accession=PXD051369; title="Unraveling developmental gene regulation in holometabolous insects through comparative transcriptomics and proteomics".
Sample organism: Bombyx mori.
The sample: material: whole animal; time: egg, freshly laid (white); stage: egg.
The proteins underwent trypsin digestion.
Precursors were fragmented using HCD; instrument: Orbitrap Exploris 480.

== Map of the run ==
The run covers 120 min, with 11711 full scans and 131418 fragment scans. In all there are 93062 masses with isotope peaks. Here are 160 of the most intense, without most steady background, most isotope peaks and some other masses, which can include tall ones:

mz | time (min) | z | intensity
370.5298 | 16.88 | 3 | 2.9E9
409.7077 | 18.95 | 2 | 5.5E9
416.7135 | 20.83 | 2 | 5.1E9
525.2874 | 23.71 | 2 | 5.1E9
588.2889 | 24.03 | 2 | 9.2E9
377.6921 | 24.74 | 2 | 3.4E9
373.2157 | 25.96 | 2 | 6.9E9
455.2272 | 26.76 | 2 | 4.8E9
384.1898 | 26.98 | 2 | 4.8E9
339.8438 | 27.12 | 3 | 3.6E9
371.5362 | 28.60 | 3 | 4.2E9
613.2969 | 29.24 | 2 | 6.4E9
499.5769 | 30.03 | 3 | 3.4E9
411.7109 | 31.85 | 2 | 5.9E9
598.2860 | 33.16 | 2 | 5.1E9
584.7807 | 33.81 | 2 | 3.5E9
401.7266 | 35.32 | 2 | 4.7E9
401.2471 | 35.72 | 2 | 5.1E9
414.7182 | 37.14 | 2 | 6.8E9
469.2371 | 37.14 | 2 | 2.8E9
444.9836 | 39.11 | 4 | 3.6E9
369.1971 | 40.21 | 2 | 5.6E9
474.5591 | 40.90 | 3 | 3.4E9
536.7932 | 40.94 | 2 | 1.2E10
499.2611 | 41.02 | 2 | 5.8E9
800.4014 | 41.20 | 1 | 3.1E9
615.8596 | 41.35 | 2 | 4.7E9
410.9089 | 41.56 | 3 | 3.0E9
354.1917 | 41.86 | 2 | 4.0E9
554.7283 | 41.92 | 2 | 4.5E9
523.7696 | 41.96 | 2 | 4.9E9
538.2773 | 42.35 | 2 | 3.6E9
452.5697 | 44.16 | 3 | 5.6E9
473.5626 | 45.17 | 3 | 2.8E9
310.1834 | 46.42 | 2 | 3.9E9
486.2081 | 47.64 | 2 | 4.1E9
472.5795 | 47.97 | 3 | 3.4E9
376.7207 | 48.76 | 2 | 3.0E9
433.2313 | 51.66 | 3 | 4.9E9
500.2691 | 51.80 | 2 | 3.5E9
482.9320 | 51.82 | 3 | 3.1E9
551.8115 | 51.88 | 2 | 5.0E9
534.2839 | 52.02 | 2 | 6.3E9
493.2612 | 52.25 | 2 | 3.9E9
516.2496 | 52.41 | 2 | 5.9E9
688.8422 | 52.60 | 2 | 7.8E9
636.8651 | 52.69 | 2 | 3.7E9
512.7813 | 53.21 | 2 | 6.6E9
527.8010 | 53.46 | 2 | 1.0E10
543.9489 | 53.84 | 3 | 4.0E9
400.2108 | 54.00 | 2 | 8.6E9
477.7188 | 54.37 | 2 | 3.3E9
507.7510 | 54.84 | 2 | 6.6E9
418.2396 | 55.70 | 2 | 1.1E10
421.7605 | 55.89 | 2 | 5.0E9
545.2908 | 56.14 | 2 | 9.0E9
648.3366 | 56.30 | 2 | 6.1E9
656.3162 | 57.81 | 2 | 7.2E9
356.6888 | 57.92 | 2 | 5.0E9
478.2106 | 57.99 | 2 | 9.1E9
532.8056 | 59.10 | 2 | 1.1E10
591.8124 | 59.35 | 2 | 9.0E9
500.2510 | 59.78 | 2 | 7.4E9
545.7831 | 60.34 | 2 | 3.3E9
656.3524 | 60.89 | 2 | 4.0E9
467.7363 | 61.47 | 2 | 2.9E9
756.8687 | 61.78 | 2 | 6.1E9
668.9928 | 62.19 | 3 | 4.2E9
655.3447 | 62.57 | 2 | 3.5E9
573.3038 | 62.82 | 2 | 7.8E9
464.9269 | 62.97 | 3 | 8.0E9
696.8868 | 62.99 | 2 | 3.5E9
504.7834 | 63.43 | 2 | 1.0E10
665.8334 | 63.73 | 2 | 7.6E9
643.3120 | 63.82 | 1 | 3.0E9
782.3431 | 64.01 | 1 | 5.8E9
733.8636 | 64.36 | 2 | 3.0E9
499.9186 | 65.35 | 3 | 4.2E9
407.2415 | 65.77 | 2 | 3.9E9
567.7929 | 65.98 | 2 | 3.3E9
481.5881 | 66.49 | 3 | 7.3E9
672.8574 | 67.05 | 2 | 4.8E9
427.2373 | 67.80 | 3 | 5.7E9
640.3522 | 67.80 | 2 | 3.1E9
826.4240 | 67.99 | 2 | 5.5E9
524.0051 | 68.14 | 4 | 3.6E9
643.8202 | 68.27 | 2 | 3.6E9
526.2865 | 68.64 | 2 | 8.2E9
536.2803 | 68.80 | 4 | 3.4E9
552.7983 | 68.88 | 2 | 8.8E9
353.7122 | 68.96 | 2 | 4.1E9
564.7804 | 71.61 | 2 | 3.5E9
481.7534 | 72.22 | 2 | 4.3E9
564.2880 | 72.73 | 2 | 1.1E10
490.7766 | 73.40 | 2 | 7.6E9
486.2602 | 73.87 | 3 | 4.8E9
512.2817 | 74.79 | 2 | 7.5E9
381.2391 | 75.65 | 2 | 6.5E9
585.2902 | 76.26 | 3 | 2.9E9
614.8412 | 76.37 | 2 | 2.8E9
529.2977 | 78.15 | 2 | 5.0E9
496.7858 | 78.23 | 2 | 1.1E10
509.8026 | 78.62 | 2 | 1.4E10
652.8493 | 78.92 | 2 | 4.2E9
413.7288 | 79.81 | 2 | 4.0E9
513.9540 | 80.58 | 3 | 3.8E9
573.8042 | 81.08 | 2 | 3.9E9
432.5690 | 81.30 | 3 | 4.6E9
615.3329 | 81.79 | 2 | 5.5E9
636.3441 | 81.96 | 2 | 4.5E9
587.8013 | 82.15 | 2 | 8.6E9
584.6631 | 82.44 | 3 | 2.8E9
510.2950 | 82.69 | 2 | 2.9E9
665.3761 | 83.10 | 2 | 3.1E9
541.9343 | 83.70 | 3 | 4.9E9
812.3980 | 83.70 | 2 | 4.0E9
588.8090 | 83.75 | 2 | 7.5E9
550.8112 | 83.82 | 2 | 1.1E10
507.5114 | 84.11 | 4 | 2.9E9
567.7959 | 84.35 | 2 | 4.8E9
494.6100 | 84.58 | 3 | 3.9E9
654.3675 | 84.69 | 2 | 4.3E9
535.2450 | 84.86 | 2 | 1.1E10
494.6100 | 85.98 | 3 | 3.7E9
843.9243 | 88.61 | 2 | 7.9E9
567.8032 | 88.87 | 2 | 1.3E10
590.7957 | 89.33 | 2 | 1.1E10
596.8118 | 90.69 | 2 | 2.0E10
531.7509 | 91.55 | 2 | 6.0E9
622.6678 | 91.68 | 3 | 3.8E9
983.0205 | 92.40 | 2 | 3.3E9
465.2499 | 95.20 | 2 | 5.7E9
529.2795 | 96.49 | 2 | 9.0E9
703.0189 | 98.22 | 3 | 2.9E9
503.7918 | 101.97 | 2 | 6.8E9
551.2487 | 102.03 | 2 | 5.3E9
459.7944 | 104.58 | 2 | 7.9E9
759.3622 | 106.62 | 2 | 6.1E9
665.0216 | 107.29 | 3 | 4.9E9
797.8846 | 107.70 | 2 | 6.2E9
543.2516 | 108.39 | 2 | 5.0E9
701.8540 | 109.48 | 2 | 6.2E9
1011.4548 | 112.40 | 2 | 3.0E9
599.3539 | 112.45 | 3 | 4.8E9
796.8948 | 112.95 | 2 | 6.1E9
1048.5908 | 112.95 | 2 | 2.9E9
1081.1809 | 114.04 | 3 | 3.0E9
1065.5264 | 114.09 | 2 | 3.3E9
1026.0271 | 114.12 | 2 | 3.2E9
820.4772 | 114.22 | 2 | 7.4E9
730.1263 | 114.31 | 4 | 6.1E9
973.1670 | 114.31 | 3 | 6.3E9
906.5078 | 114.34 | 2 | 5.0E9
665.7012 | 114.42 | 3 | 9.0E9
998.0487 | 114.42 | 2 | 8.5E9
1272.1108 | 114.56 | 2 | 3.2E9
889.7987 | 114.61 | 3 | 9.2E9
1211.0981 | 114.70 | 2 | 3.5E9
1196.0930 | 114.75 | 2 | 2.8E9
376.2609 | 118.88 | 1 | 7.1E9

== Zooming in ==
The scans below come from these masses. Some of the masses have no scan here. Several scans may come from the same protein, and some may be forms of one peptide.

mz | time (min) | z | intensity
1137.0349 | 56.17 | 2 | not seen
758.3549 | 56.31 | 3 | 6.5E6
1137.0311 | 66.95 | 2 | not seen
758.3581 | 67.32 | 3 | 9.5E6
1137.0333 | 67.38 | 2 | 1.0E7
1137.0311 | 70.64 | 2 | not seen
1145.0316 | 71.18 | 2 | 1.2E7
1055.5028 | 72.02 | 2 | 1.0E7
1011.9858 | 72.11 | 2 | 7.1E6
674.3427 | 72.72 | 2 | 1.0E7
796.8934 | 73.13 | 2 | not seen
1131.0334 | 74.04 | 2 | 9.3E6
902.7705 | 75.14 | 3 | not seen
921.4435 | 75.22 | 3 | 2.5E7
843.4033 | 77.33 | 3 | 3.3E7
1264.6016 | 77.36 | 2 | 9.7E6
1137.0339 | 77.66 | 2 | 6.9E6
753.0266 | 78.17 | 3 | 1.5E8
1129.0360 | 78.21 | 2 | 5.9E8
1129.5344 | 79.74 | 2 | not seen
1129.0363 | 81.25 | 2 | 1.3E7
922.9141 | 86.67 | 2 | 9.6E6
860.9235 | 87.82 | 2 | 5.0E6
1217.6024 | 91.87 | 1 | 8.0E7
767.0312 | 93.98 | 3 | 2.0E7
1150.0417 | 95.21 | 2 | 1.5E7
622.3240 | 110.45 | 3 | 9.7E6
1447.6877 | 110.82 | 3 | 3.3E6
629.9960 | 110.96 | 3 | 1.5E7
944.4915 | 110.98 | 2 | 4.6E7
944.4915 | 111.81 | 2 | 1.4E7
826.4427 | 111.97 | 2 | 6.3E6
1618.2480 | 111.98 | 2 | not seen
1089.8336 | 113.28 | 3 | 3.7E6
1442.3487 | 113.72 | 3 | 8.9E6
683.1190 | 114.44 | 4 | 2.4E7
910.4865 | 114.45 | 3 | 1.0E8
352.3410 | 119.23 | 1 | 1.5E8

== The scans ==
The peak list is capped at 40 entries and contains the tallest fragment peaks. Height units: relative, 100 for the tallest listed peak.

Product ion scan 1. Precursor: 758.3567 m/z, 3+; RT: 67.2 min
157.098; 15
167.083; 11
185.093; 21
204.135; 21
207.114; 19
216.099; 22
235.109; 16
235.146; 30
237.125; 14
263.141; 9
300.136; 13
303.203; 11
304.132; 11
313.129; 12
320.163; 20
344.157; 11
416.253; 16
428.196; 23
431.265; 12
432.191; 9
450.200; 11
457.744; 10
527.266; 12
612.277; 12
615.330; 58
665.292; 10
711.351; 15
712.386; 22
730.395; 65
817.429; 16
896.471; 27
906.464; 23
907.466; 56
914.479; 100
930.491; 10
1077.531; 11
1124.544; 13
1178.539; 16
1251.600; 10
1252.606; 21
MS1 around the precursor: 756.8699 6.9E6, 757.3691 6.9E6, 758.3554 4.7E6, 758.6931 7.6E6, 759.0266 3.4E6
Identified fragments: y8 914.479, y6 730.395, y8-H2O 896.471, internal PW[Oxidation]Q 428.196, internal SQ 216.099, internal PS 185.093, y2 204.135, a2 207.114, y7 817.429, b2 235.109, internal VG 157.098, internal PSPW[Oxidation]QV 711.351, internal PW[Oxidation] 300.136, y4 431.265, internal PW[Oxidation]QV 527.266, internal PSPW[Oxidation]Q 612.277, y3 303.203, internal PS-H2O 167.083, y9 1077.531, internal QSQ 344.157, b4 450.200, b3-H2O 304.132, y8^2+ 457.744, b6 665.292, b4-H2O 432.191
Sequence: FSSQSQSTGGQTYPSPW[Oxidation]QVGK (0.55) / FSSQSQSTGGQTYPSP[Oxidation]WQVGK (0.20)
Localization is not certain.
Source protein: Vitellogenin (VG, Q27309), if the peptide is right

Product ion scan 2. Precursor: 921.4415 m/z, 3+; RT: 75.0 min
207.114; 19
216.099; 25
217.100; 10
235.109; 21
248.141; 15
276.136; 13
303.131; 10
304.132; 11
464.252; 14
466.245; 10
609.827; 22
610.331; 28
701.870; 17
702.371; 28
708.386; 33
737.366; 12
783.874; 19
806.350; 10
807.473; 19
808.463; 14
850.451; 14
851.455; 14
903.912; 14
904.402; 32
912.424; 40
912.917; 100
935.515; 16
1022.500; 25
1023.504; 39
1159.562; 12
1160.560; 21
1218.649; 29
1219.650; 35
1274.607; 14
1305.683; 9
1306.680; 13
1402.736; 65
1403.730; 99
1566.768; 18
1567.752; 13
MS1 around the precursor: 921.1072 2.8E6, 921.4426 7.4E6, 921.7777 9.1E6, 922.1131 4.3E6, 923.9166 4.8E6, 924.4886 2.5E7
Identified fragments: y11 1403.730, y9 1219.650, y9^2+ 610.331, y11^2+ 702.371, internal TGG 216.099, b2 235.109, y12^2+ 783.874, a2 207.114, y12 1566.768, y10 1306.680, b3-H2O 304.132, b2-H2O 217.100, internal SSQ 303.131, y3 466.245
Sequence: FSSQSQSTGGQTYPSPWQVGK[Carboxymethyl]QYR (0.35)
Source protein: Vitellogenin (VG, Q27309), if the peptide is right

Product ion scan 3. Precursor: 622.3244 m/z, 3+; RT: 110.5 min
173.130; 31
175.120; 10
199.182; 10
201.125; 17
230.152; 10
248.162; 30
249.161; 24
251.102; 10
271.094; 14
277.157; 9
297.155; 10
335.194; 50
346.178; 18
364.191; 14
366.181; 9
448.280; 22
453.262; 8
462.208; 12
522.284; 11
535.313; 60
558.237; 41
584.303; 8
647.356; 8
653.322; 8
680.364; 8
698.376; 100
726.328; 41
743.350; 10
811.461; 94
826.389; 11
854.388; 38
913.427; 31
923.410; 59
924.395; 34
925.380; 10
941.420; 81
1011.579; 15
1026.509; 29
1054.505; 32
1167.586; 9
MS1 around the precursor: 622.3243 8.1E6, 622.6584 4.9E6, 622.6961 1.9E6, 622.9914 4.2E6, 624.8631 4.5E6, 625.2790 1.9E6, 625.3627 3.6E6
Identified fragments: none made
Sequence: unassigned

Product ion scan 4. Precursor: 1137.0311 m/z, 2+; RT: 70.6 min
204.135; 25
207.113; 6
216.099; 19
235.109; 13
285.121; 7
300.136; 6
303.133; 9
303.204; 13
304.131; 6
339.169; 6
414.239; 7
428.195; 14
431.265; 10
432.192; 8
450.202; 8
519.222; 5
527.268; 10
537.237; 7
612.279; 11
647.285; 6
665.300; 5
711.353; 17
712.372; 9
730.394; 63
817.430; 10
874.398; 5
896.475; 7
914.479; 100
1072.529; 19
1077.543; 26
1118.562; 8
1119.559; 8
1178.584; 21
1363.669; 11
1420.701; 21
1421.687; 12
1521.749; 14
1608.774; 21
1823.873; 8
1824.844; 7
Identified fragments: y8 914.479, y6 730.394, y9 1077.543, y2 204.135, y10 1178.584, y15 1608.774, y13 1420.701, internal SQ 216.099, internal PSPW[Oxidation]QV 711.353, internal PW[Oxidation]Q 428.195, y14 1521.749, b2 235.109, y3 303.204, y12 1363.669, internal PSPW[Oxidation]Q 612.279, internal PW[Oxidation]QV 527.268, y4 431.265, y7 817.430, internal SSQ 303.133, b4 450.202, b4-H2O 432.192, y17 1823.873, y8-H2O 896.475, b5 537.237, internal SSQ-H2O 285.121, y4-NH3 414.239, a2 207.113, b6-H2O 647.285, internal PW[Oxidation] 300.136, b3-H2O 304.131, b5-H2O 519.222, b6 665.300
Sequence: FSSQSQSTGGQTYPSPW[Oxidation]QVGK (0.55) / FSSQSQSTGGQTYPSP[Oxidation]WQVGK (0.15)
Localization is not certain.
Source protein: Vitellogenin (VG, Q27309), if the peptide is right

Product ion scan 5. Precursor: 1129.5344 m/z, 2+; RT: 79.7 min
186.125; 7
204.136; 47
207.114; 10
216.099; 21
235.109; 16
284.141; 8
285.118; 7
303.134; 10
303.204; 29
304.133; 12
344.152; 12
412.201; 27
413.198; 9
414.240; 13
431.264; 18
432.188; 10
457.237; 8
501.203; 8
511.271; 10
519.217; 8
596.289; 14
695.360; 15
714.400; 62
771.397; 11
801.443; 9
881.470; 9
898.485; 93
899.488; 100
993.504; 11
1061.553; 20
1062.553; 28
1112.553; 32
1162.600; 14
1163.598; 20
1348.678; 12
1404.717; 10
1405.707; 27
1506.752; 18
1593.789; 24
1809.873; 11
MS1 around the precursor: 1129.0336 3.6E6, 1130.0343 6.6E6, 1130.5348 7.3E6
Identified fragments: y8 isotope 899.488, y8 898.485, y6 714.400, y2 204.136, y3 303.204, internal PWQ 412.201, y13 1405.707, y15 1593.789, internal SQ 216.099, y9 1061.553, y14 1506.752, y4 431.264, b2 235.109, internal PSPWQV 695.360, y10 1162.600, internal PSPWQ 596.289, y4-NH3 414.240, b3-H2O 304.133, y12 1348.678, a2 207.114, internal SSQ 303.134, internal PWQV 511.271, b4-H2O 432.188, y8-NH3 881.470, y7 801.443, b5-H2O 519.217, internal PW 284.141, y2-H2O 186.125
Sequence: FSSQSQSTGGQ[Deamidated]TYPSPWQVGK (0.85)
Source protein: Vitellogenin (VG, Q27309)

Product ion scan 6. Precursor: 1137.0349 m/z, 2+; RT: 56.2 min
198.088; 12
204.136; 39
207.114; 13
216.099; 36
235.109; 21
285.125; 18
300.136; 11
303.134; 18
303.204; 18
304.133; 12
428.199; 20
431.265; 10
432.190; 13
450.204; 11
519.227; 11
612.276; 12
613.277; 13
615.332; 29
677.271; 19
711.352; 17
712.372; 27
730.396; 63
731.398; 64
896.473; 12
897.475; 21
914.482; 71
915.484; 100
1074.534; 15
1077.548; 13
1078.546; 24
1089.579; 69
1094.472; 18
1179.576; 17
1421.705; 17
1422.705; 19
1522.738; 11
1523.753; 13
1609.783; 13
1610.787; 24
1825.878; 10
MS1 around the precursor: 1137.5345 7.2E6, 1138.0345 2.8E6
Identified fragments: y8 914.482, y6 730.396, y2 204.136, internal TGG 216.099, b2 235.109, internal PW[Oxidation]Q 428.199, internal SSQ 303.134, y3 303.204, internal PSPW[Oxidation]QV 711.352, y9 1077.548, b4-H2O 432.190, a2 207.114, y8-H2O 896.473, b3-H2O 304.133, internal TGG-H2O 198.088, b5-H2O 519.227, b4 450.204, y4 431.265
Sequence: FSSQSQSTGGQTYPSPW[Oxidation]QVGK (0.30) / FSSQSQSTGGQTYPSP[Oxidation]WQVGK (0.10)
Localization is not certain.
Source protein: Vitellogenin (VG, Q27309), if the peptide is right

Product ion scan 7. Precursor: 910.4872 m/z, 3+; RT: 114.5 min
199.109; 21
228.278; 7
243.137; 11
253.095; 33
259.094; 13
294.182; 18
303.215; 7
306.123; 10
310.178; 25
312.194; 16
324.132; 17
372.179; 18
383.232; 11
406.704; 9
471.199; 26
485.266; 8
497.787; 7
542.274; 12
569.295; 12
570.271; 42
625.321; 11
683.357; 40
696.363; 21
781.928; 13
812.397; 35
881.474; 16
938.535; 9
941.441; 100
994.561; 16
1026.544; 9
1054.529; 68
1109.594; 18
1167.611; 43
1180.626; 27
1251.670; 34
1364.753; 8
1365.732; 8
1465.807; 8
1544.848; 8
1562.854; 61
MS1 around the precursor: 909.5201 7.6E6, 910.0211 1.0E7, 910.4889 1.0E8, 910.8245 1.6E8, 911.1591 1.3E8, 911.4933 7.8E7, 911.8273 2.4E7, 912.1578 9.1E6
Identified fragments: b8 941.441, b9 1054.529, y14 1562.854, b10 1167.611, b5 570.271, b6 683.357, b7 812.397, y11 1251.670, b2 253.095, y10 1180.626, b4 471.199, y2 310.178, internal PT 199.109, y6 696.363, internal LPT-H2O 294.182, internal LEE 372.179, y9 1109.594, b3 324.132, y7 881.474, internal LPT 312.194, y8 994.561, y14^2+ 781.928, internal EE 259.094, internal PTLAAD 569.295, a5 542.274, internal LE 243.137, internal PTLA 383.232, y5 625.321, b3-H2O 306.123, b7^2+ 406.704, b12 1365.732, y12 1364.753, y14-H2O 1544.848, y13 1465.807, internal LEEI 485.266, y8^2+ 497.787
Sequence: HDAFVLEEILPTLAADLK[Carbamidomethyl]ASVEYK (0.90)
Source protein: a variant or close relative of Vitellogenin (VG, Q27309)

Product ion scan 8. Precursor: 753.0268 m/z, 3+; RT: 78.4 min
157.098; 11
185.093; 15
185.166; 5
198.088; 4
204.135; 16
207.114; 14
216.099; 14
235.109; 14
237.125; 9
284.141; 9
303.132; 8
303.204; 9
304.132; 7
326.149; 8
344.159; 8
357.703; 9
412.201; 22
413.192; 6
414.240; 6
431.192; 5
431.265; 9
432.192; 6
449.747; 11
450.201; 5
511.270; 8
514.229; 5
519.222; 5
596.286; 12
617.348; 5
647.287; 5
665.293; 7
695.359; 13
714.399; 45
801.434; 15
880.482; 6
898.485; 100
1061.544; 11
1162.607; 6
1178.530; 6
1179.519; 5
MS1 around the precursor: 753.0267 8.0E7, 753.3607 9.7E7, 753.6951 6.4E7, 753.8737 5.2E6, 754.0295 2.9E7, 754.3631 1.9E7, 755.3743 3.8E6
Relative to scan 5, the neutral mass is about 1.00 Da lighter. Recurring here: scan 5's y2, y3, y4, y6, y7, y8, y9 and y10.
Identified fragments: y8 898.485, y6 714.399, internal PWQ 412.201, y2 204.135, internal PS 185.093, y7 801.434, a2 207.114, b2 235.109, internal SQ 216.099, internal PSPWQV 695.359, internal PSPWQ 596.286, y9 1061.544, internal VG 157.098, y8^2+ 449.747, y4 431.265, y6^2+ 357.703, internal PW 284.141, y3 303.204, internal PWQV 511.270, internal QSQ-H2O 326.149, internal QSQ 344.159, internal SSQ 303.132, b3-H2O 304.132, b6 665.293, b4-H2O 432.192, y4-NH3 414.240, y8-H2O 880.482, y10 1162.607, internal SQSQ 431.192, b6-H2O 647.287, y5 617.348, b4 450.201, b5-H2O 519.222, internal SQ-H2O 198.088
Sequence: FSSQSQSTGGQTYPSPWQVGK (0.99)
Source protein: Vitellogenin (VG, Q27309)

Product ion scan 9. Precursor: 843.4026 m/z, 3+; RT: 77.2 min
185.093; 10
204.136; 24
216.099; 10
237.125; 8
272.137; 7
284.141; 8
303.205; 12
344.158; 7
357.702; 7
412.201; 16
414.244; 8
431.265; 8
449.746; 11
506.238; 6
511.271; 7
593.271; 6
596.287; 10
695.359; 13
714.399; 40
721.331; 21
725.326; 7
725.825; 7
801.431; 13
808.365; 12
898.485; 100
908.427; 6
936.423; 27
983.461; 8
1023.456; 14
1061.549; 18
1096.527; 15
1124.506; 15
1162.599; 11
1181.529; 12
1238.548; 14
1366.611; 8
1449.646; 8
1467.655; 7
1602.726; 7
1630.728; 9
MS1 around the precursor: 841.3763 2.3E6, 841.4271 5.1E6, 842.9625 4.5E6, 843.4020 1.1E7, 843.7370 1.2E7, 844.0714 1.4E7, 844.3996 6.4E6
Relative to scan 8, the neutral mass is about 271.13 Da heavier. Recurring here: scan 8's y4, y6, y6^2+, y7, y8, y8^2+, y9 and y10. Shifted by that mass: that scan's b2 to 506.238 (b4 here), b4 to 721.331 (b6 here), b6 to 936.423 (b8 here).
Identified fragments: y8 898.485, y6 714.399, b8 936.423, y2 204.136, b6 721.331, y9 1061.549, internal PWQ 412.201, b10 1124.506, b9 1023.456, b12 1238.548, y7 801.431, internal PSPWQV 695.359, y3 303.205, b7 808.365, b11 1181.529, y10 1162.599, y8^2+ 449.746, internal PS 185.093, internal PSPWQ 596.287, internal SQ 216.099, b15 1630.728, internal PW 284.141, b13 1366.611, y4 431.265, b14-H2O 1449.646, b14 1467.655, internal QSQ 344.158, a15 1602.726, b14-NH3^2+ 725.825, b2 272.137, internal PWQV 511.271, y6^2+ 357.702, b14-H2O^2+ 725.326, b4 506.238, b5 593.271, a8 908.427
Sequence: DRFSSQSQSTGGQTYPSPWQVGK (0.99)
Source protein: Vitellogenin (VG, Q27309)

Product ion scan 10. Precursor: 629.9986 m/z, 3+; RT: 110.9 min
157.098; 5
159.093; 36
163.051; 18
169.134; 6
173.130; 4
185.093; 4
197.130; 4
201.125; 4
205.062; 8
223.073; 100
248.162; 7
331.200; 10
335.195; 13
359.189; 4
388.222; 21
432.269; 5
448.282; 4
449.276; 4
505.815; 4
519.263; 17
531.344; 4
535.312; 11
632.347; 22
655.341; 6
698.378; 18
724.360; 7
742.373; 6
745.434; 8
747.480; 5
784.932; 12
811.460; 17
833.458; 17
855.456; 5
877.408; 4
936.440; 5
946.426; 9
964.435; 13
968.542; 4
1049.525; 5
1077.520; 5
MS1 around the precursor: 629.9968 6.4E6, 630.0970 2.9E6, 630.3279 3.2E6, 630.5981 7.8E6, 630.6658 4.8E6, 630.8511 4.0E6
Identified fragments: b2 223.073, y6 698.378, y15^2+ 833.458, y7 811.460, y3 335.195, b9 964.435, y5 535.312, b9-H2O 946.426, b2-H2O 205.062, y2 248.162, b10 1077.520, a9 936.440, a10 1049.525, b8 877.408, internal SI 201.125, internal SI-CO 173.130, y4 448.282, internal AMR 359.189
Sequence: AEAMRPAQSILYSLSTK with a sodium ion in place of a proton (+21.982 Da) (unlocalised) (0.90)
Source protein: a variant or close relative of Vitellogenin (VG, Q27309)

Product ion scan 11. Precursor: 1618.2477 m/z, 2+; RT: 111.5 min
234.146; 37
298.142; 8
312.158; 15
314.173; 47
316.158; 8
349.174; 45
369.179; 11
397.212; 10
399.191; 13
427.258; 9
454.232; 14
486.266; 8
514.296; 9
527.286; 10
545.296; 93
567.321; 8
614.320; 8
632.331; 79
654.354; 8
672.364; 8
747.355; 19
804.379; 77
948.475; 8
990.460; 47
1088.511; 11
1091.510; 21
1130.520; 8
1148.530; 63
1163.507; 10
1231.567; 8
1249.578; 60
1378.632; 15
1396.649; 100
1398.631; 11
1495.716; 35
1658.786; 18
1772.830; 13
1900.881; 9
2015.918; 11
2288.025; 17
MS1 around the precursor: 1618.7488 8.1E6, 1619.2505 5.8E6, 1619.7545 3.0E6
Identified fragments: y13 1396.649, y5 545.296, y6 632.331, y8 804.379, y11 1148.530, y12 1249.578, b3 314.173, y9 990.460, y3 349.174, y2 234.146, y14 1495.716, y10 1091.510, y7 747.355, y15 1658.786, y21 2288.025, y13-H2O 1378.632, internal PVD 312.158, internal DSPV 399.191, y16 1772.830, y18 2015.918, y5-H2O 527.286, b4 427.258, b5 514.296, y17 1900.881, y12-H2O 1231.567, b7-H2O 654.354, b9 948.475, y6-H2O 614.320, y11-H2O 1130.520, b6-H2O 567.321, b7 672.364
Sequence: VVDLSASFEGSQDQNYVFTGTWGDSPVDSK (0.99)
Source protein: a variant or close relative of Vitellogenin (VG, Q27309)

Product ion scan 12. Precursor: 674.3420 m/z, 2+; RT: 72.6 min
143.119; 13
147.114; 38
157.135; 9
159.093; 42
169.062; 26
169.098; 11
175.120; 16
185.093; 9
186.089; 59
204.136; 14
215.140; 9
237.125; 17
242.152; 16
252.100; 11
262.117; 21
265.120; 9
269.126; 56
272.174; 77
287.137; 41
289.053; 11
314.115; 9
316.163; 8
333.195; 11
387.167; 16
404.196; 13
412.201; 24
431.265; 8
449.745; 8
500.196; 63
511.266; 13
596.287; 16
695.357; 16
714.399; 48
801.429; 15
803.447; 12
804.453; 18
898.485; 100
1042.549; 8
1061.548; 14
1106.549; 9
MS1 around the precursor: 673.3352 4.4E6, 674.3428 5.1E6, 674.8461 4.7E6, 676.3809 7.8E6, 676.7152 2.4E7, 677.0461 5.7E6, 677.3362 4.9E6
Relative to scan 8, this peptide measures about 909.39 Da lighter. The peaks in common include that scan's y2, y4, y6, y7, y8, y8^2+ and y9.
Identified fragments: y8 898.485, b2 186.089, b3-H2O 269.126, y6 714.399, immonium W 159.093, b3 287.137, y1 147.114, b2-NH3 169.062, internal PWQ 412.201, internal TY-CO 237.125, internal PSPWQ 596.287, internal PSPWQV 695.357, y7 801.429, y9 1061.548, y2 204.136, internal PWQV 511.266, internal TY 265.120, internal PS 185.093, y8^2+ 449.745, y4 431.265
Sequence: GQTYPSPWQVGK (0.99)
Source protein: Vitellogenin (VG, Q27309)

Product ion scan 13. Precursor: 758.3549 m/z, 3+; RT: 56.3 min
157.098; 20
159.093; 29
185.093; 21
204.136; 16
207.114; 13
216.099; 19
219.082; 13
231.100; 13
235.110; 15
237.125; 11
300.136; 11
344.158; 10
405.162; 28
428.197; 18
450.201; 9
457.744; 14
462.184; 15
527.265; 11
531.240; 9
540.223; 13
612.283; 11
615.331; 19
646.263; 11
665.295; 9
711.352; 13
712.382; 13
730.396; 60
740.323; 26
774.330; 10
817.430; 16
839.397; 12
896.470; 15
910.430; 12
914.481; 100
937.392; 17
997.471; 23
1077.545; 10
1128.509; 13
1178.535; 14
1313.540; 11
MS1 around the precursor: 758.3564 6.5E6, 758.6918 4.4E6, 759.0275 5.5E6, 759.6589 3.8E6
Identified fragments: y8 914.481, y6 730.396, immonium W 159.093, internal PS 185.093, internal VG 157.098, internal SQ 216.099, internal PW[Oxidation]Q 428.197, y7 817.430, y2 204.136, y8-H2O 896.470, b2 235.110, y8^2+ 457.744, a2 207.114, internal PSPW[Oxidation]QV 711.352, internal PW[Oxidation]QV 527.265, internal PW[Oxidation] 300.136, internal PSPW[Oxidation]Q 612.283, y9 1077.545, internal QSQ 344.158, b6 665.295, b4 450.201
Sequence: FSSQSQSTGGQTYPSPW[Oxidation]QVGK (0.30) / FSSQSQSTGGQTYPSP[Oxidation]WQVGK (0.10)
Localization is not certain.
Source protein: Vitellogenin (VG, Q27309), if the peptide is right

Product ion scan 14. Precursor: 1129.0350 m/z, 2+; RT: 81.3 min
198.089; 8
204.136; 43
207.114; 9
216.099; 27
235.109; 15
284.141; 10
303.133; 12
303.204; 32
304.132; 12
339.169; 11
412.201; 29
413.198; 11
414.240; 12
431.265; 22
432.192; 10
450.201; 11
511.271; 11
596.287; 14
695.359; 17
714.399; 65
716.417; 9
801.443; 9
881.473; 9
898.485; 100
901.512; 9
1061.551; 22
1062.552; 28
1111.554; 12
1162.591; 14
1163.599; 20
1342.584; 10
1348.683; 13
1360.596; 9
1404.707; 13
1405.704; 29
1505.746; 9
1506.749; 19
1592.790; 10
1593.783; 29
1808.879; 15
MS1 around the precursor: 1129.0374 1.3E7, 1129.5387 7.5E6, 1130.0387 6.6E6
Same neutral mass as scan 8, in a different charge state, but 3 min later. Recurring here: scan 8's b4, y2, y3, y4, y6, y8, y9 and y10.
Identified fragments: y8 898.485, y6 714.399, y2 204.136, y3 303.204, internal PWQ 412.201, y9 isotope 1062.552, internal SQ 216.099, y9 1061.551, y4 431.265, y10 isotope 1163.599, internal PSPWQV 695.359, b2 235.109, y10 1162.591, internal PSPWQ 596.287, y13 1404.707, y4-NH3 414.240, internal SSQ 303.133, b3-H2O 304.132, internal PWQV 511.271, b4 450.201, internal PW 284.141, b4-H2O 432.192, y15 1592.790, a2 207.114, y14 1505.746, internal SQ-H2O 198.089
Sequence: FSSQSQSTGGQTYPSPWQVGK (0.99)
Source protein: Vitellogenin (VG, Q27309)

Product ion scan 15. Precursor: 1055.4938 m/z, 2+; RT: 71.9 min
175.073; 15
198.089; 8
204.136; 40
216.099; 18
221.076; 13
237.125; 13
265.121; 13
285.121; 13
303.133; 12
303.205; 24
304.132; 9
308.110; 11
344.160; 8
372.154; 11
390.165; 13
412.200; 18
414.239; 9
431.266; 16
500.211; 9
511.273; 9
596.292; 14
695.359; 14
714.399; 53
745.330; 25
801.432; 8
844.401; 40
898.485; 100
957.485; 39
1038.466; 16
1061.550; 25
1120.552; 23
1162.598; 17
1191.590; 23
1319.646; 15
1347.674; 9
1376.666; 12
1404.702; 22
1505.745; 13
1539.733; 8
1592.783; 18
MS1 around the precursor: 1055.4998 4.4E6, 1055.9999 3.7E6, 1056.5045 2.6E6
Against scan 14, the neutral mass is about 147.08 Da lighter. The peaks in common include scan 14's y4, y6, y8, y9, y10, y13, y14 and y15.
Identified fragments: y8 898.485, y6 714.399, y2 204.136, y9 1061.550, y3 303.205, y13 1404.702, internal SQ 216.099, internal PWQ 412.200, y15 1592.783, y10 1162.598, y4 431.266, b2 175.073, internal PSPWQ 596.292, internal PSPWQV 695.359, b4 390.165, internal TY 265.121, y14 1505.745, b3-H2O 285.121, internal TY-CO 237.125, b3 303.133, b4-H2O 372.154, y4-NH3 414.239, b5-H2O 500.211, y12 1347.674, internal PWQV 511.273, internal SQ-H2O 198.089, y7 801.432, internal QSQ 344.160
Sequence: SSQSQSTGGQTYPSPWQVGK (0.90)
Source protein: Vitellogenin (VG, Q27309)

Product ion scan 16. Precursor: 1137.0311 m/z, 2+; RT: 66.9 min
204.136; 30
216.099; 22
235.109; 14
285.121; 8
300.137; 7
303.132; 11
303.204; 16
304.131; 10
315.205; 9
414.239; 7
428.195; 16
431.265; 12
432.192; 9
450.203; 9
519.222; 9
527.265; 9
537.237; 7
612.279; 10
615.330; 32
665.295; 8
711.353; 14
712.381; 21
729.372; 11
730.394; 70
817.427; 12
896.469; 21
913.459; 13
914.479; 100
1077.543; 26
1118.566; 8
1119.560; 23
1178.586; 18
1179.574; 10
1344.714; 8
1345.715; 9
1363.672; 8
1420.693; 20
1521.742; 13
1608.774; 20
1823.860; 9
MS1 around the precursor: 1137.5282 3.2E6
Relative to scan 8, the neutral mass is about 15.99 Da heavier. Shared peaks include scan 8's b2, b4, b6, y2, y3 and y4. Shifted by that mass: scan 8's y6 to 730.394, y7 to 817.427, y8 to 914.479, y9 to 1077.543, y10 to 1178.586.
Identified fragments: y8 914.479, y6 730.394, y2 204.136, y9 1077.543, internal SQ 216.099, y8-H2O 896.469, y13 1420.693, y15 1608.774, y10 1178.586, internal PW[Oxidation]Q 428.195, y3 303.204, b2 235.109, internal PSPW[Oxidation]QV 711.353, y14 1521.742, y7 817.427, y4 431.265, internal SSQ 303.132, internal PSPW[Oxidation]Q 612.279, b3-H2O 304.131, b4 450.203, internal PW[Oxidation]QV 527.265, b5-H2O 519.222, y17 1823.860, b4-H2O 432.192, y12 1363.672, internal SSQ-H2O 285.121, b6 665.295, y4-NH3 414.239, internal PW[Oxidation] 300.137, b5 537.237
Sequence: FSSQSQSTGGQTYPSPW[Oxidation]QVGK (0.55) / FSSQSQSTGGQTYPSP[Oxidation]WQVGK (0.15)
Localization is not certain.
Source protein: Vitellogenin (VG, Q27309), if the peptide is right

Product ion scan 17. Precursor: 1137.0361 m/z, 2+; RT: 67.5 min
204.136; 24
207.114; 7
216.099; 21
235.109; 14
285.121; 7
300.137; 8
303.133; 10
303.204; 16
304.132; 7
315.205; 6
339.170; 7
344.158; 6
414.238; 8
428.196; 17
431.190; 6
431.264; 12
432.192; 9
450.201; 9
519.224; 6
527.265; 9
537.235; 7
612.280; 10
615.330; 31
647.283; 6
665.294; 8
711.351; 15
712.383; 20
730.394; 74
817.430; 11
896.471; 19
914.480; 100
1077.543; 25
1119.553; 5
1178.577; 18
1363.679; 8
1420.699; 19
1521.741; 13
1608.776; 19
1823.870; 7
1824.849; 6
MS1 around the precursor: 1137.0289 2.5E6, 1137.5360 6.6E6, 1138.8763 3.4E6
Against scan 8, this peptide measures about 16.00 Da heavier. Shared peaks include scan 8's b2, b4, b6, y2, y3 and y4. Moved by the same mass: scan 8's y6 to 730.394, y7 to 817.430, y8 to 914.480, y9 to 1077.543.
Identified fragments: y8 914.480, y6 730.394, y9 1077.543, y2 204.136, internal SQ 216.099, y13 1420.699, y8-H2O 896.471, y15 1608.776, internal PW[Oxidation]Q 428.196, y3 303.204, internal PSPW[Oxidation]QV 711.351, b2 235.109, y14 1521.741, y4 431.264, y7 817.430, internal SSQ 303.133, internal PSPW[Oxidation]Q 612.280, internal PW[Oxidation]QV 527.265, b4-H2O 432.192, b4 450.201, internal PW[Oxidation] 300.137, y4-NH3 414.238, y12 1363.679, b6 665.294, a2 207.114, internal SSQ-H2O 285.121, b5 537.235, y17 1823.870, b3-H2O 304.132, b5-H2O 519.224, internal QSQ 344.158, b6-H2O 647.283, internal SQSQ 431.190
Sequence: FSSQSQSTGGQTYPSPW[Oxidation]QVGK (0.55) / FSSQSQSTGGQTYPSP[Oxidation]WQVGK (0.15)
Localization is not certain.
Source protein: Vitellogenin (VG, Q27309), if the peptide is right

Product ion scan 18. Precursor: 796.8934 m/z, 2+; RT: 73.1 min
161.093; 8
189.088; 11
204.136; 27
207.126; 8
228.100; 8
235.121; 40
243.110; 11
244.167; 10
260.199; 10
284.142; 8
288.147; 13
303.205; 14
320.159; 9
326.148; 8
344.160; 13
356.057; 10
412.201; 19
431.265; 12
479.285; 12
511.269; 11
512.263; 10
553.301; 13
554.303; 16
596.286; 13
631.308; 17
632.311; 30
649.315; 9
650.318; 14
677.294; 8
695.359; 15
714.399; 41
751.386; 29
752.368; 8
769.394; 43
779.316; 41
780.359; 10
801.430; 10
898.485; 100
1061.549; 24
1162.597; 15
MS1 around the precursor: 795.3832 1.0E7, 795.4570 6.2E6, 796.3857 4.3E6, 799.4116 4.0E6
Relative to scan 12, the neutral mass is about 245.10 Da heavier. Recurring here: scan 12's y2, y4, y6, y7, y8 and y9.
Identified fragments: y8 898.485, y6 714.399, y2 204.136, y9 1061.549, internal PWQ 412.201, internal PSPWQV 695.359, y10 1162.597, y3 303.205, internal PSPWQ 596.286, internal TGGQ 344.160, y4 431.265, internal PWQV 511.269, internal GGQ 243.110, b2 189.088, y7 801.430, b3-H2O 228.100, a2 161.093, b7-H2O 677.294
Sequence: STGGQTYPSPWQVGK (0.99)
Source protein: Vitellogenin (VG, Q27309)

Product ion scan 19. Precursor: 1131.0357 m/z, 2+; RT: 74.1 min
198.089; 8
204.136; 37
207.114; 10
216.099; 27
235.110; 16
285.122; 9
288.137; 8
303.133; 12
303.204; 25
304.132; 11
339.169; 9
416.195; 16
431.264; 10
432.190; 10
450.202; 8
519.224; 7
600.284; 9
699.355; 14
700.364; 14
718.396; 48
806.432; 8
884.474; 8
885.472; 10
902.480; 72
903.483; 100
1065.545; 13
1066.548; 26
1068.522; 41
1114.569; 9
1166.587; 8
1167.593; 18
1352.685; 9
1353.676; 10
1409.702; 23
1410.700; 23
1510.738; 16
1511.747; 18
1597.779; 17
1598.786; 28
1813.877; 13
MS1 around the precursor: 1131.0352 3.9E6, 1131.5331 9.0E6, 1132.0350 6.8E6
Identified fragments: y8 902.480, y6 718.396, y2 204.136, internal TGG 216.099, y3 303.204, internal PW[Trp->Kynurenin]Q 416.195, b2 235.110, internal PSPW[Trp->Kynurenin]QV 699.355, y9 1065.545, internal SSQ 303.133, b3-H2O 304.132, b4-H2O 432.190, y4 431.264, a2 207.114, internal PSPW[Trp->Kynurenin]Q 600.284, internal SSQ-H2O 285.122, internal TGG-H2O 198.089, y10 1166.587, y8-H2O 884.474, b4 450.202, b5-H2O 519.224
Sequence: FSSQSQSTGGQTYPSPW[Trp->Kynurenin]QVGK (0.40)
Source protein: Vitellogenin (VG, Q27309), if the peptide is right

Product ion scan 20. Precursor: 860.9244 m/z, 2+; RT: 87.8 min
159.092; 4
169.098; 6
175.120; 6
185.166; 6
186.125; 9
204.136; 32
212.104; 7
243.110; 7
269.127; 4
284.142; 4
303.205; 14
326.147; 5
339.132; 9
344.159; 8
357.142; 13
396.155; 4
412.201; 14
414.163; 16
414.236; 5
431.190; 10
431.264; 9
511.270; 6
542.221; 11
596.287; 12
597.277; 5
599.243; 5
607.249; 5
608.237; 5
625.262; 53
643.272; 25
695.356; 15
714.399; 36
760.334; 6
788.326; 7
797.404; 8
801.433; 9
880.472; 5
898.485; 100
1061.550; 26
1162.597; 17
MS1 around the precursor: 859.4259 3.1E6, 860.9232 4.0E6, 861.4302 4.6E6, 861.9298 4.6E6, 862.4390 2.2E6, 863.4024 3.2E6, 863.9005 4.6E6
Against scan 18, the neutral mass is about 128.06 Da heavier. The peaks in common include that scan's y2, y3, y4, y6, y7, y8, y9 and y10.
Identified fragments: y8 898.485, y6 714.399, y2 204.136, y9 1061.550, b7-NH3 643.272, y10 1162.597, b5-NH3 414.163, internal PSPWQV 695.356, y3 303.205, internal PWQ 412.201, b4-NH3 357.142, internal PSPWQ 596.287, b6-NH3 542.221, b5 431.190, y4 431.264, y2-H2O 186.125, y7 801.433, internal TGGQ 344.159, internal GGQ 243.110, internal PWQV 511.270, y8-H2O 880.472, y4-NH3 414.236, internal PW 284.142, immonium W 159.092
Sequence: QSTGGQTYPSPWQVGK (0.99)
Source protein: Vitellogenin (VG, Q27309)

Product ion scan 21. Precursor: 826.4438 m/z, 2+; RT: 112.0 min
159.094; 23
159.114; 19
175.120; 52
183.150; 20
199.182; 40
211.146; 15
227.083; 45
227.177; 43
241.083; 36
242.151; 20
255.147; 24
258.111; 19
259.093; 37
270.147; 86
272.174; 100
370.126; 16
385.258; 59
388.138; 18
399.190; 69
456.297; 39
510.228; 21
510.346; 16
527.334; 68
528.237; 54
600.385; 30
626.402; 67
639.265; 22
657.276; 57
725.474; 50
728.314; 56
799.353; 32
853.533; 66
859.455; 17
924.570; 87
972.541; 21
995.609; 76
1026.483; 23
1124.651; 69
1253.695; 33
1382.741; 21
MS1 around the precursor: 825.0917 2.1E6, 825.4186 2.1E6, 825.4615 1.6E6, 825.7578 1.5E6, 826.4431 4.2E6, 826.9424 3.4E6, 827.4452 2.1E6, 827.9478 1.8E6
Identified fragments: y2 272.174, y9 924.570, b2 270.147, y10 995.609, y11 1124.651, b3 399.190, y5 527.334, y6 626.402, y8 853.533, y3 385.258, b5 657.276, b6 728.314, b4 528.237, y1 175.120, y7 725.474, y4 456.297, internal EE 259.093, internal EE-H2O 241.083, y12 1253.695, b7 799.353, y2-NH3 255.147, b9 1026.483, b5-H2O 639.265, y13 1382.741, b4-H2O 510.228, internal LP-CO 183.150, a2 242.151, internal QE 258.111, internal EEE 388.138, internal EEE-H2O 370.126, internal LP 211.146
Sequence: [Formyl]-IQEEEAAQVVAALPR (0.90)
Source protein: a variant or close relative of Vitellogenin (VG, Q27309)

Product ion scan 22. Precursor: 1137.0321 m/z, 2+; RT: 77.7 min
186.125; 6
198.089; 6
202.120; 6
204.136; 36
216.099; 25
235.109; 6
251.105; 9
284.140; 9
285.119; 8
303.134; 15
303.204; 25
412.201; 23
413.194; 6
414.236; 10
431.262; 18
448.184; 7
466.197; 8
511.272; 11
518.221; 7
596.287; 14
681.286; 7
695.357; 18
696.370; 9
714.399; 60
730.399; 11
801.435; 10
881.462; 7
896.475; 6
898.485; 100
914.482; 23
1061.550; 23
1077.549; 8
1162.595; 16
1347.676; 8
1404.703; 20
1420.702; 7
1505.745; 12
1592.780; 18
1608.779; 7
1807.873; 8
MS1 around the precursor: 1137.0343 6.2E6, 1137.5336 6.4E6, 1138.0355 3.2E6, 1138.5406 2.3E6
Identified fragments: none made
Sequence: unidentified

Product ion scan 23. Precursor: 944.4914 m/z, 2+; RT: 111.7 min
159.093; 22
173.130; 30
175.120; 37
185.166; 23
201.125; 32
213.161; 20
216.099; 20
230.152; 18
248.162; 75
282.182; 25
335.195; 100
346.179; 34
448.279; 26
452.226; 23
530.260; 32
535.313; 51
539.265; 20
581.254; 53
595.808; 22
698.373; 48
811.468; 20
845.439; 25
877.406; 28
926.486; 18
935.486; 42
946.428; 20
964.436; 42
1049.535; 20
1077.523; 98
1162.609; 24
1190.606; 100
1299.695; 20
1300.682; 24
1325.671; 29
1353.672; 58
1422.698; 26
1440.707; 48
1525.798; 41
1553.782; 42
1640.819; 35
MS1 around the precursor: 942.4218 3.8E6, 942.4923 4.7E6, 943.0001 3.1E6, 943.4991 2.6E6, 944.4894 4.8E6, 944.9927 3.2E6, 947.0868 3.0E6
The same neutral mass as scan 10, in a different charge state. The peaks in common include scan 10's b9, b10, y2, y3, y4, y5, y6 and y7.
Identified fragments: b11 1190.606, y3 335.195, b10 1077.523, y2 248.162, b12 1353.672, b5 581.254, y5 535.313, b13 1440.707, y6 698.373, parent-H2O^2+ 935.486, b14 1553.782, b9 964.436, a14 1525.798, b15 1640.819, b10-H2O^2+ 530.260, internal SI 201.125, internal SI-CO 173.130, a12 1325.671, b8 877.406, b13-H2O 1422.698, y4 448.279, a11 1162.609, b11^2+ 595.808, b10^2+ 539.265, b9-H2O 946.428, y7 811.468, internal QS 216.099, y2-H2O 230.152
Sequence: AEAMRPAQSILYSLSTK, carrying a sodium ion in place of a proton (+21.982 Da) at an undetermined site (0.90)
Source protein: a variant or close relative of Vitellogenin (VG, Q27309)

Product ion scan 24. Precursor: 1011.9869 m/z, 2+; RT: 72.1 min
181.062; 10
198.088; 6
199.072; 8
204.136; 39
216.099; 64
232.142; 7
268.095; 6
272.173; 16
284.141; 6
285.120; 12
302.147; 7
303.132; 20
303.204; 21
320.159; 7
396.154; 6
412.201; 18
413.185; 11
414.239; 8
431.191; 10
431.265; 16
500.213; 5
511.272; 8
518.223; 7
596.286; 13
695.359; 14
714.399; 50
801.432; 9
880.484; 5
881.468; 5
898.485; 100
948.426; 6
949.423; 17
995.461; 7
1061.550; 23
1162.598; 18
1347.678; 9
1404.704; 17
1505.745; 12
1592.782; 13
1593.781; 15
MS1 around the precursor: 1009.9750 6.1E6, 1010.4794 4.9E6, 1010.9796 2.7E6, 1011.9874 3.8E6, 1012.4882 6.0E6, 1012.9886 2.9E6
Relative to scan 15, the neutral mass is about 87.01 Da lighter. Shared peaks include scan 15's y7, y8, y9, y10, y12, y13, y14 and y15.
Identified fragments: y8 898.485, b2 216.099, y6 714.399, y2 204.136, y9 1061.550, y3 303.204, b3 303.132, internal PWQ 412.201, y10 1162.598, y13 1404.704, y4 431.265, y15 isotope 1593.781, internal PSPWQV 695.359, y15 1592.782, internal PSPWQ 596.286, b3-H2O 285.120, y14 1505.745, b4-H2O 413.185, b4 431.191, y12 1347.678, y7 801.432, y4-NH3 414.239, b2-NH3 199.072, internal PWQV 511.272, b5 518.223, internal PW 284.141, b2-H2O 198.088, b5-H2O 500.213
Sequence: SQSQSTGGQTYPSPWQVGK (0.99)
Source protein: Vitellogenin (VG, Q27309)

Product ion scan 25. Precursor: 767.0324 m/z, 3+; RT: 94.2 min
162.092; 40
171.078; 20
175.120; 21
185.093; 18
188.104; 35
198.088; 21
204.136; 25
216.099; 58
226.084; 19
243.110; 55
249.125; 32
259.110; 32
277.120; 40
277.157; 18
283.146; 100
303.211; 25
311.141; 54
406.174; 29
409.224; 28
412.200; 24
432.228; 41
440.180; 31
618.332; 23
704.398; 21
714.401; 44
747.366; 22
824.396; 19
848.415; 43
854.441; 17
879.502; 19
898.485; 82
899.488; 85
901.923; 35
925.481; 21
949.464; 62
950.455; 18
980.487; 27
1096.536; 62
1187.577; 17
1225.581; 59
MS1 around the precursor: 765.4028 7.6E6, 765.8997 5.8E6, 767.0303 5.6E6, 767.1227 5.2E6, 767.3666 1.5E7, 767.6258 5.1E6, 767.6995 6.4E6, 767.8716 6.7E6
Identified fragments: y8 isotope 899.488, y8 898.485, internal TGG 216.099, internal GGQ 243.110, y6 714.401, a1 162.092, b2 277.120, b2-H2O 259.110, a2 249.125, y2 204.136, internal PWQ 412.200, internal TGG-H2O 198.088
Sequence: [Acetyl]-FSSQSQSTGGQTYPSPWQVGK (0.40)
Source protein: Vitellogenin (VG, Q27309), if the peptide is right

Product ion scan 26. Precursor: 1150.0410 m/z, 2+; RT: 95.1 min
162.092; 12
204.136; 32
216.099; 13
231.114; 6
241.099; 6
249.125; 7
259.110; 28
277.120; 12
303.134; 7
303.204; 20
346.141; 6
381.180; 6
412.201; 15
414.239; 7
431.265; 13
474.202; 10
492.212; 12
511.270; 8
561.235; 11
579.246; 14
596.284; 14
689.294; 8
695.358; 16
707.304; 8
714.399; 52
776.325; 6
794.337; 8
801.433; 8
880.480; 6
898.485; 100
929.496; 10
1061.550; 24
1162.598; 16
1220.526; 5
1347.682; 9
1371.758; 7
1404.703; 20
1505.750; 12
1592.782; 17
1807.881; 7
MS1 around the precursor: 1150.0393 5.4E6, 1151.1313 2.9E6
Against scan 8, this peptide measures about 42.01 Da heavier. Shared peaks include scan 8's y2, y3, y4, y6, y7, y8, y9 and y10. Moved by the same mass: scan 8's b2 to 277.120, b4 to 492.212, b6 to 707.304.
Identified fragments: y8 898.485, y6 714.399, y2 204.136, b2-H2O 259.110, y9 1061.550, y13 1404.703, y3 303.204, y15 1592.782, y10 1162.598, internal PSPWQV 695.358, internal PWQ 412.201, internal PSPWQ 596.284, b5 579.246, internal SQ 216.099, y4 431.265, b2 277.120, y14 1505.750, a1 162.092, b4 492.212, b5-H2O 561.235, b4-H2O 474.202, y12 1347.682, b6-H2O 689.294, b6 707.304, internal PWQV 511.270, b7 794.337, y7 801.433, y4-NH3 414.239, y17 1807.881, a2 249.125, internal SSQ 303.134, b7-H2O 776.325, b3-H2O 346.141, y8-H2O 880.480, b12-H2O 1220.526
Sequence: [Acetyl]-FSSQSQSTGGQTYPSPWQVGK (0.80)
Source protein: Vitellogenin (VG, Q27309), if the peptide is right

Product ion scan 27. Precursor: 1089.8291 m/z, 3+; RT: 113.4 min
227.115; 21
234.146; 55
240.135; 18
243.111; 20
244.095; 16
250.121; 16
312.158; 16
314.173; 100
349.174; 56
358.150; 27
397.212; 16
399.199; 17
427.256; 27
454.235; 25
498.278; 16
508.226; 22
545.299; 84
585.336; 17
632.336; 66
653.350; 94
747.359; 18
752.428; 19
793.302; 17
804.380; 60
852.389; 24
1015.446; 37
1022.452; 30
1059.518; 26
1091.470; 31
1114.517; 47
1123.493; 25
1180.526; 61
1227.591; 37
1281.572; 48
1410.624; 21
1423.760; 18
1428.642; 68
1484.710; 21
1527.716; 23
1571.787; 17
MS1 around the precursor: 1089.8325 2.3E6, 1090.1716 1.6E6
Identified fragments: b3 314.173, y5 545.299, y13 1428.642, y6 632.336, y11 1180.526, y8 804.380, y3 349.174, y2 234.146, y12 1281.572, y18-H2O^2+ 1015.446, y9 1022.452, b4 427.256, y10 1123.493, y14 1527.716, y13-H2O 1410.624, internal QN 243.111, y7 747.359, b6 585.336, internal QD 244.095, internal PVD 312.158
Sequence: VVDLSASFEGSQDQNYVFTGTW[Dioxidation]GDSPVDSK (0.40)
Source protein: a variant or close relative of Vitellogenin (VG, Q27309), if the peptide is right

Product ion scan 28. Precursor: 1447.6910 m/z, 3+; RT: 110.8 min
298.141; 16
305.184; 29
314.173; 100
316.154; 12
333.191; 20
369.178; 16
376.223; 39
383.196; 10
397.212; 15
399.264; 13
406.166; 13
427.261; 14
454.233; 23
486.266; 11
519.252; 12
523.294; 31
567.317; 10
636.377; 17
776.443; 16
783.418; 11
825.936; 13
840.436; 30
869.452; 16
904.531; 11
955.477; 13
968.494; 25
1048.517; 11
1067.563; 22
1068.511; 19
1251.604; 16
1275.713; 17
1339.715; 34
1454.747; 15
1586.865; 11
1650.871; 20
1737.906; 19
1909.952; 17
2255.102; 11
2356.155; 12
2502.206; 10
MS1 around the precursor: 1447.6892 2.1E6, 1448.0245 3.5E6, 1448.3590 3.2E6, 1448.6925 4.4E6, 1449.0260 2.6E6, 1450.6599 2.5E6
Identified fragments: b3 314.173, y4 376.223, y12 1339.715, y5 523.294, y8 840.436, y3 305.184, y9 968.494, y10 1067.563, y15 1650.871, y16 1737.906, y12-CH4SO 1275.713, y18 1909.952, y6 636.377, internal DLS-H2O 298.141, y23^2+ 1251.604, y16^2+ 869.452, y13 1454.747, b4 427.261, y15^2+ 825.936, a4 399.264, y18^2+ 955.477, internal DLS 316.154, y15-CH4SO 1586.865, y19^2+ 1048.517, y7 783.418, y23 2502.206, b6-H2O 567.317
Sequence: VVDLSASFEGSQDQNYVFTGTWGDSPVDSK[Carbamidomethyl]VQGM[Oxidation]LFAGTK (0.40)
Source protein: a variant or close relative of Vitellogenin (VG, Q27309), if the peptide is right

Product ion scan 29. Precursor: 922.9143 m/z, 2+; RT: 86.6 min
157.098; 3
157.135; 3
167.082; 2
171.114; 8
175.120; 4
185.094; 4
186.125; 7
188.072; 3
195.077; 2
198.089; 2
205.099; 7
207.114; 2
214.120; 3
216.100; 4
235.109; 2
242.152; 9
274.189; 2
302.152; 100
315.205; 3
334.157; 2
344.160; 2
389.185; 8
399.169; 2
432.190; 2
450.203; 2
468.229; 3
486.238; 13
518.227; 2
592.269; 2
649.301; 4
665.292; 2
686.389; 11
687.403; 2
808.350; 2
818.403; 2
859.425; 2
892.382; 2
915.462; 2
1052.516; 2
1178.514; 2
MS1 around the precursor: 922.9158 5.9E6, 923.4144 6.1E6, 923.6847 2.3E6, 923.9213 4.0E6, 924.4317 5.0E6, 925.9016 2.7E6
Relative to scan 14, this peptide measures about 412.24 Da lighter. The peaks in common include that scan's b2 and b4. Moved by the same mass: scan 14's y6 to 302.152 (y2 here), y8 to 486.238 (y4 here), y9 to 649.301 (y5 here).
Identified fragments: y2 302.152, y4 486.238, y3 389.185, y1 205.099, internal SQ 216.100, internal PS 185.094, y5 649.301, internal PS-CO 157.098, y4-H2O 468.229, b2 235.109, internal PS-H2O 167.082, b12-H2O 1178.514, b6 665.292, b4-H2O 432.190, internal SQ-H2O 198.089, b4 450.203, b9-H2O 892.382, a2 207.114, internal QSQ 344.160
Sequence: FSSQSQSTGGQTYPSPW (0.99)
Source protein: Vitellogenin (VG, Q27309)

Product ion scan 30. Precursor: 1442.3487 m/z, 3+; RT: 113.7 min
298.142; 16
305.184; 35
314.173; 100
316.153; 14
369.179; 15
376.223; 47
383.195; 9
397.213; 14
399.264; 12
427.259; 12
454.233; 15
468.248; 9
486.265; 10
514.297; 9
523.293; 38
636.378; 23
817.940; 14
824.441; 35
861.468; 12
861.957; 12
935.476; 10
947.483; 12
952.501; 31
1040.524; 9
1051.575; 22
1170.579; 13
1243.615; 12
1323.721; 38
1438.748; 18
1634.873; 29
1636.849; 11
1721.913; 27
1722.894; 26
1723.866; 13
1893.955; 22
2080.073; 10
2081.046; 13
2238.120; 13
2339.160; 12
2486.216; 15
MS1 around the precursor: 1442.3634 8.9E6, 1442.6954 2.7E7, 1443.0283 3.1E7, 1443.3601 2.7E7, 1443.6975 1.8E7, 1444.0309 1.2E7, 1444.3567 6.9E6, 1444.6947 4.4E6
Identified fragments: b3 314.173, y4 376.223, y12 1323.721, y5 523.293, y3 305.184, y8 824.441, y9 952.501, y15 1634.873, y16 1721.913, y6 636.378, y10 1051.575, y18 1893.955, y13 1438.748, internal DLS-H2O 298.142, y23 2486.216, y15^2+ 817.940, internal DLS 316.153, y21 2238.120, y23^2+ 1243.615, a4 399.264, y18^2+ 947.483, b4 427.259, y22 2339.160, y9-NH3 935.476, b5 514.297, y19^2+ 1040.524
Sequence: VVDLSASFEGSQDQNYVFTGTWGDSPVDSK[Carbamidomethyl]VQGMLFAGTK (0.40)
Source protein: a variant or close relative of Vitellogenin (VG, Q27309), if the peptide is right

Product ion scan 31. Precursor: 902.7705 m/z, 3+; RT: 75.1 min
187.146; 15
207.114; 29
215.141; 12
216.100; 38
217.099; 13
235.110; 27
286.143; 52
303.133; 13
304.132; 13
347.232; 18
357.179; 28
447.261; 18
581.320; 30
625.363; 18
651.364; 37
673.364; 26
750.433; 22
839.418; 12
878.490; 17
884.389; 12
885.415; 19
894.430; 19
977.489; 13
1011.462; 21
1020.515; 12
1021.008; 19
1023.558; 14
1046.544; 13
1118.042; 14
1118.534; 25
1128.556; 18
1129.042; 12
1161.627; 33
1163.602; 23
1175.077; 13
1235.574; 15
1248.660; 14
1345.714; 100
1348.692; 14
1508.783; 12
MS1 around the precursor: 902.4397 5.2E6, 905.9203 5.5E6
Identified fragments: y11 1345.714, internal SQ 216.100, y5 651.364, y9 1161.627, y9^2+ 581.320, a2 207.114, b2 235.110, y11^2+ 673.364, y6 750.433, y18^2+ isotope 1021.008, y7 878.490, y10 1248.660, b22-H2O^2+ 1175.077, b3-H2O 304.132, b2-H2O 217.099, internal SSQ 303.133, y12 1508.783, y18^2+ 1020.515
Sequence: FSSQSQSTGGQTYPSPWQVGKQYR as its M+2 isotope (0.80)
Source protein: Vitellogenin (VG, Q27309), if the peptide is right

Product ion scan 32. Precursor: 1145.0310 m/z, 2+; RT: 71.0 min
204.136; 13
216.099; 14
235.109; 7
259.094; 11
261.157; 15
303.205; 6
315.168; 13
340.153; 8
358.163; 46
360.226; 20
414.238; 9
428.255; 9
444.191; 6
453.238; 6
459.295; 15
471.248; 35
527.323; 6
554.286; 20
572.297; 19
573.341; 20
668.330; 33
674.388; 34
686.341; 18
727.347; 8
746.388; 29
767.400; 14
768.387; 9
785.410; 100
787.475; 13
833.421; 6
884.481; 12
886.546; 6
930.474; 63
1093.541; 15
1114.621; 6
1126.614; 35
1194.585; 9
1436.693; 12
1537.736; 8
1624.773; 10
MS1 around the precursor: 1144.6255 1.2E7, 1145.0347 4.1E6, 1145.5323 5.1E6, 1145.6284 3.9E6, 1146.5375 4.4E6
Compared with scan 8, the neutral mass is about 31.99 Da heavier. The peaks in common include scan 8's b2, y2 and y3. Moved by the same mass: scan 8's y6 to 746.388, y7 to 833.421, y8 to 930.474, y9 to 1093.541, y10 to 1194.585.
Identified fragments: y8 930.474, y6 746.388, y9 1093.541, internal TGG 216.099, y2 204.136, y13 1436.693, y15 1624.773, y10 1194.585, y4-NH3 414.238, y14 1537.736, internal PSPW[Dioxidation]QV 727.347, b2 235.109, y3 303.205, internal PW[Dioxidation]Q 444.191, y7 833.421
Sequence: FSSQSQSTGGQTYPSPW[Dioxidation]QVGK (0.85)
Source protein: Vitellogenin (VG, Q27309)

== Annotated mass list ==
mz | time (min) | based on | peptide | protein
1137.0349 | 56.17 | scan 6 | FSSQSQSTGGQTYPSPW[Oxidation]QVGK (only a guess) | VG, if the peptide is right
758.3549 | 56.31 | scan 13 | FSSQSQSTGGQTYPSPW[Oxidation]QVGK (only a guess) | VG, if the peptide is right
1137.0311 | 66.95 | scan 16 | FSSQSQSTGGQTYPSPW[Oxidation]QVGK (uncertain) | VG, if the peptide is right
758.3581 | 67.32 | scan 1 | FSSQSQSTGGQTYPSPW[Oxidation]QVGK (uncertain) | VG, if the peptide is right
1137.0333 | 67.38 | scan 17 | FSSQSQSTGGQTYPSPW[Oxidation]QVGK (uncertain) | VG, if the peptide is right
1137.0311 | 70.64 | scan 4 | FSSQSQSTGGQTYPSPW[Oxidation]QVGK (uncertain) | VG, if the peptide is right
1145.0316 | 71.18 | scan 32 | FSSQSQSTGGQTYPSPW[Dioxidation]QVGK | VG
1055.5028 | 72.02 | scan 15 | SSQSQSTGGQTYPSPWQVGK | VG
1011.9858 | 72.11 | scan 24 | SQSQSTGGQTYPSPWQVGK | VG
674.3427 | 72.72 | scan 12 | GQTYPSPWQVGK | VG
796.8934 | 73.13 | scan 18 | STGGQTYPSPWQVGK | VG
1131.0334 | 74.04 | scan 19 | FSSQSQSTGGQTYPSPW[Trp->Kynurenin]QVGK (only a guess) | VG, if the peptide is right
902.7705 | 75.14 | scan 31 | FSSQSQSTGGQTYPSPWQVGKQYR as its M+2 isotope (uncertain) | VG, if the peptide is right
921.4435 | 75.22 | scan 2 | FSSQSQSTGGQTYPSPWQVGK[Carboxymethyl]QYR (only a guess) | VG, if the peptide is right
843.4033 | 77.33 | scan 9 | DRFSSQSQSTGGQTYPSPWQVGK | VG
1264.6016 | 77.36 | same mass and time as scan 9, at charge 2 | DRFSSQSQSTGGQTYPSPWQVGK | VG
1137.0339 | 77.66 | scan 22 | unknown | -
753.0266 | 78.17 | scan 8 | FSSQSQSTGGQTYPSPWQVGK | VG
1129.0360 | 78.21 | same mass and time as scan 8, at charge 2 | FSSQSQSTGGQTYPSPWQVGK | VG
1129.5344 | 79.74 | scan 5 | FSSQSQSTGGQ[Deamidated]TYPSPWQVGK | VG
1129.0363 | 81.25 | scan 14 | FSSQSQSTGGQTYPSPWQVGK | VG
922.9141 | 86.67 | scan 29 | FSSQSQSTGGQTYPSPW | VG
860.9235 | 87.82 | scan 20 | QSTGGQTYPSPWQVGK | VG
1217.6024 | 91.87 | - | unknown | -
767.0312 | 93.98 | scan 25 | [Acetyl]-FSSQSQSTGGQTYPSPWQVGK (only a guess) | VG, if the peptide is right
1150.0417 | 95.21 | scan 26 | [Acetyl]-FSSQSQSTGGQTYPSPWQVGK (uncertain) | VG, if the peptide is right
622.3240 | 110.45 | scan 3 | unknown | -
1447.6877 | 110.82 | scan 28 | VVDLSASFEGSQDQNYVFTGTWGDSPVDSK[Carbamidomethyl]VQGM[Oxidation]LFAGTK (only a guess) | a variant or close relative of VG, if the peptide is right
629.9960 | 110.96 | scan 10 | AEAMRPAQSILYSLSTK + a sodium ion in place of a proton (+21.982 Da) (site open) | a variant or close relative of VG
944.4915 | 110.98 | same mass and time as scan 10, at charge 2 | AEAMRPAQSILYSLSTK with a sodium ion in place of a proton (+21.982 Da); the site is not settled | a variant or close relative of VG
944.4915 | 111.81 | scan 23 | AEAMRPAQSILYSLSTK plus a sodium ion in place of a proton (+21.982 Da), site not determined | a variant or close relative of VG
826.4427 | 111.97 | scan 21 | [Formyl]-IQEEEAAQVVAALPR | a variant or close relative of VG
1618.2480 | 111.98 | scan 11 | VVDLSASFEGSQDQNYVFTGTWGDSPVDSK | a variant or close relative of VG
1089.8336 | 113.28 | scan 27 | VVDLSASFEGSQDQNYVFTGTW[Dioxidation]GDSPVDSK (only a guess) | a variant or close relative of VG, if the peptide is right
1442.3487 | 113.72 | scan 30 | VVDLSASFEGSQDQNYVFTGTWGDSPVDSK[Carbamidomethyl]VQGMLFAGTK (only a guess) | a variant or close relative of VG, if the peptide is right
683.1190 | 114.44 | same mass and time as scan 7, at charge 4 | HDAFVLEEILPTLAADLK[Carbamidomethyl]ASVEYK | a variant or close relative of VG
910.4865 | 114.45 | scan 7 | HDAFVLEEILPTLAADLK[Carbamidomethyl]ASVEYK | a variant or close relative of VG
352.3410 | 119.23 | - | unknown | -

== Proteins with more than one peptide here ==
- Scans 5, 7, 8, 9, 10, 11, 12, 14, 15, 18, 20, 21, 23, 24, 29 and 32: 12 peptides of Vitellogenin (VG, Q27309) or of its close relatives. Scans 1, 2, 4, 6, 13, 16, 17, 19, 25, 26, 27, 28, 30 and 31 may belong here too.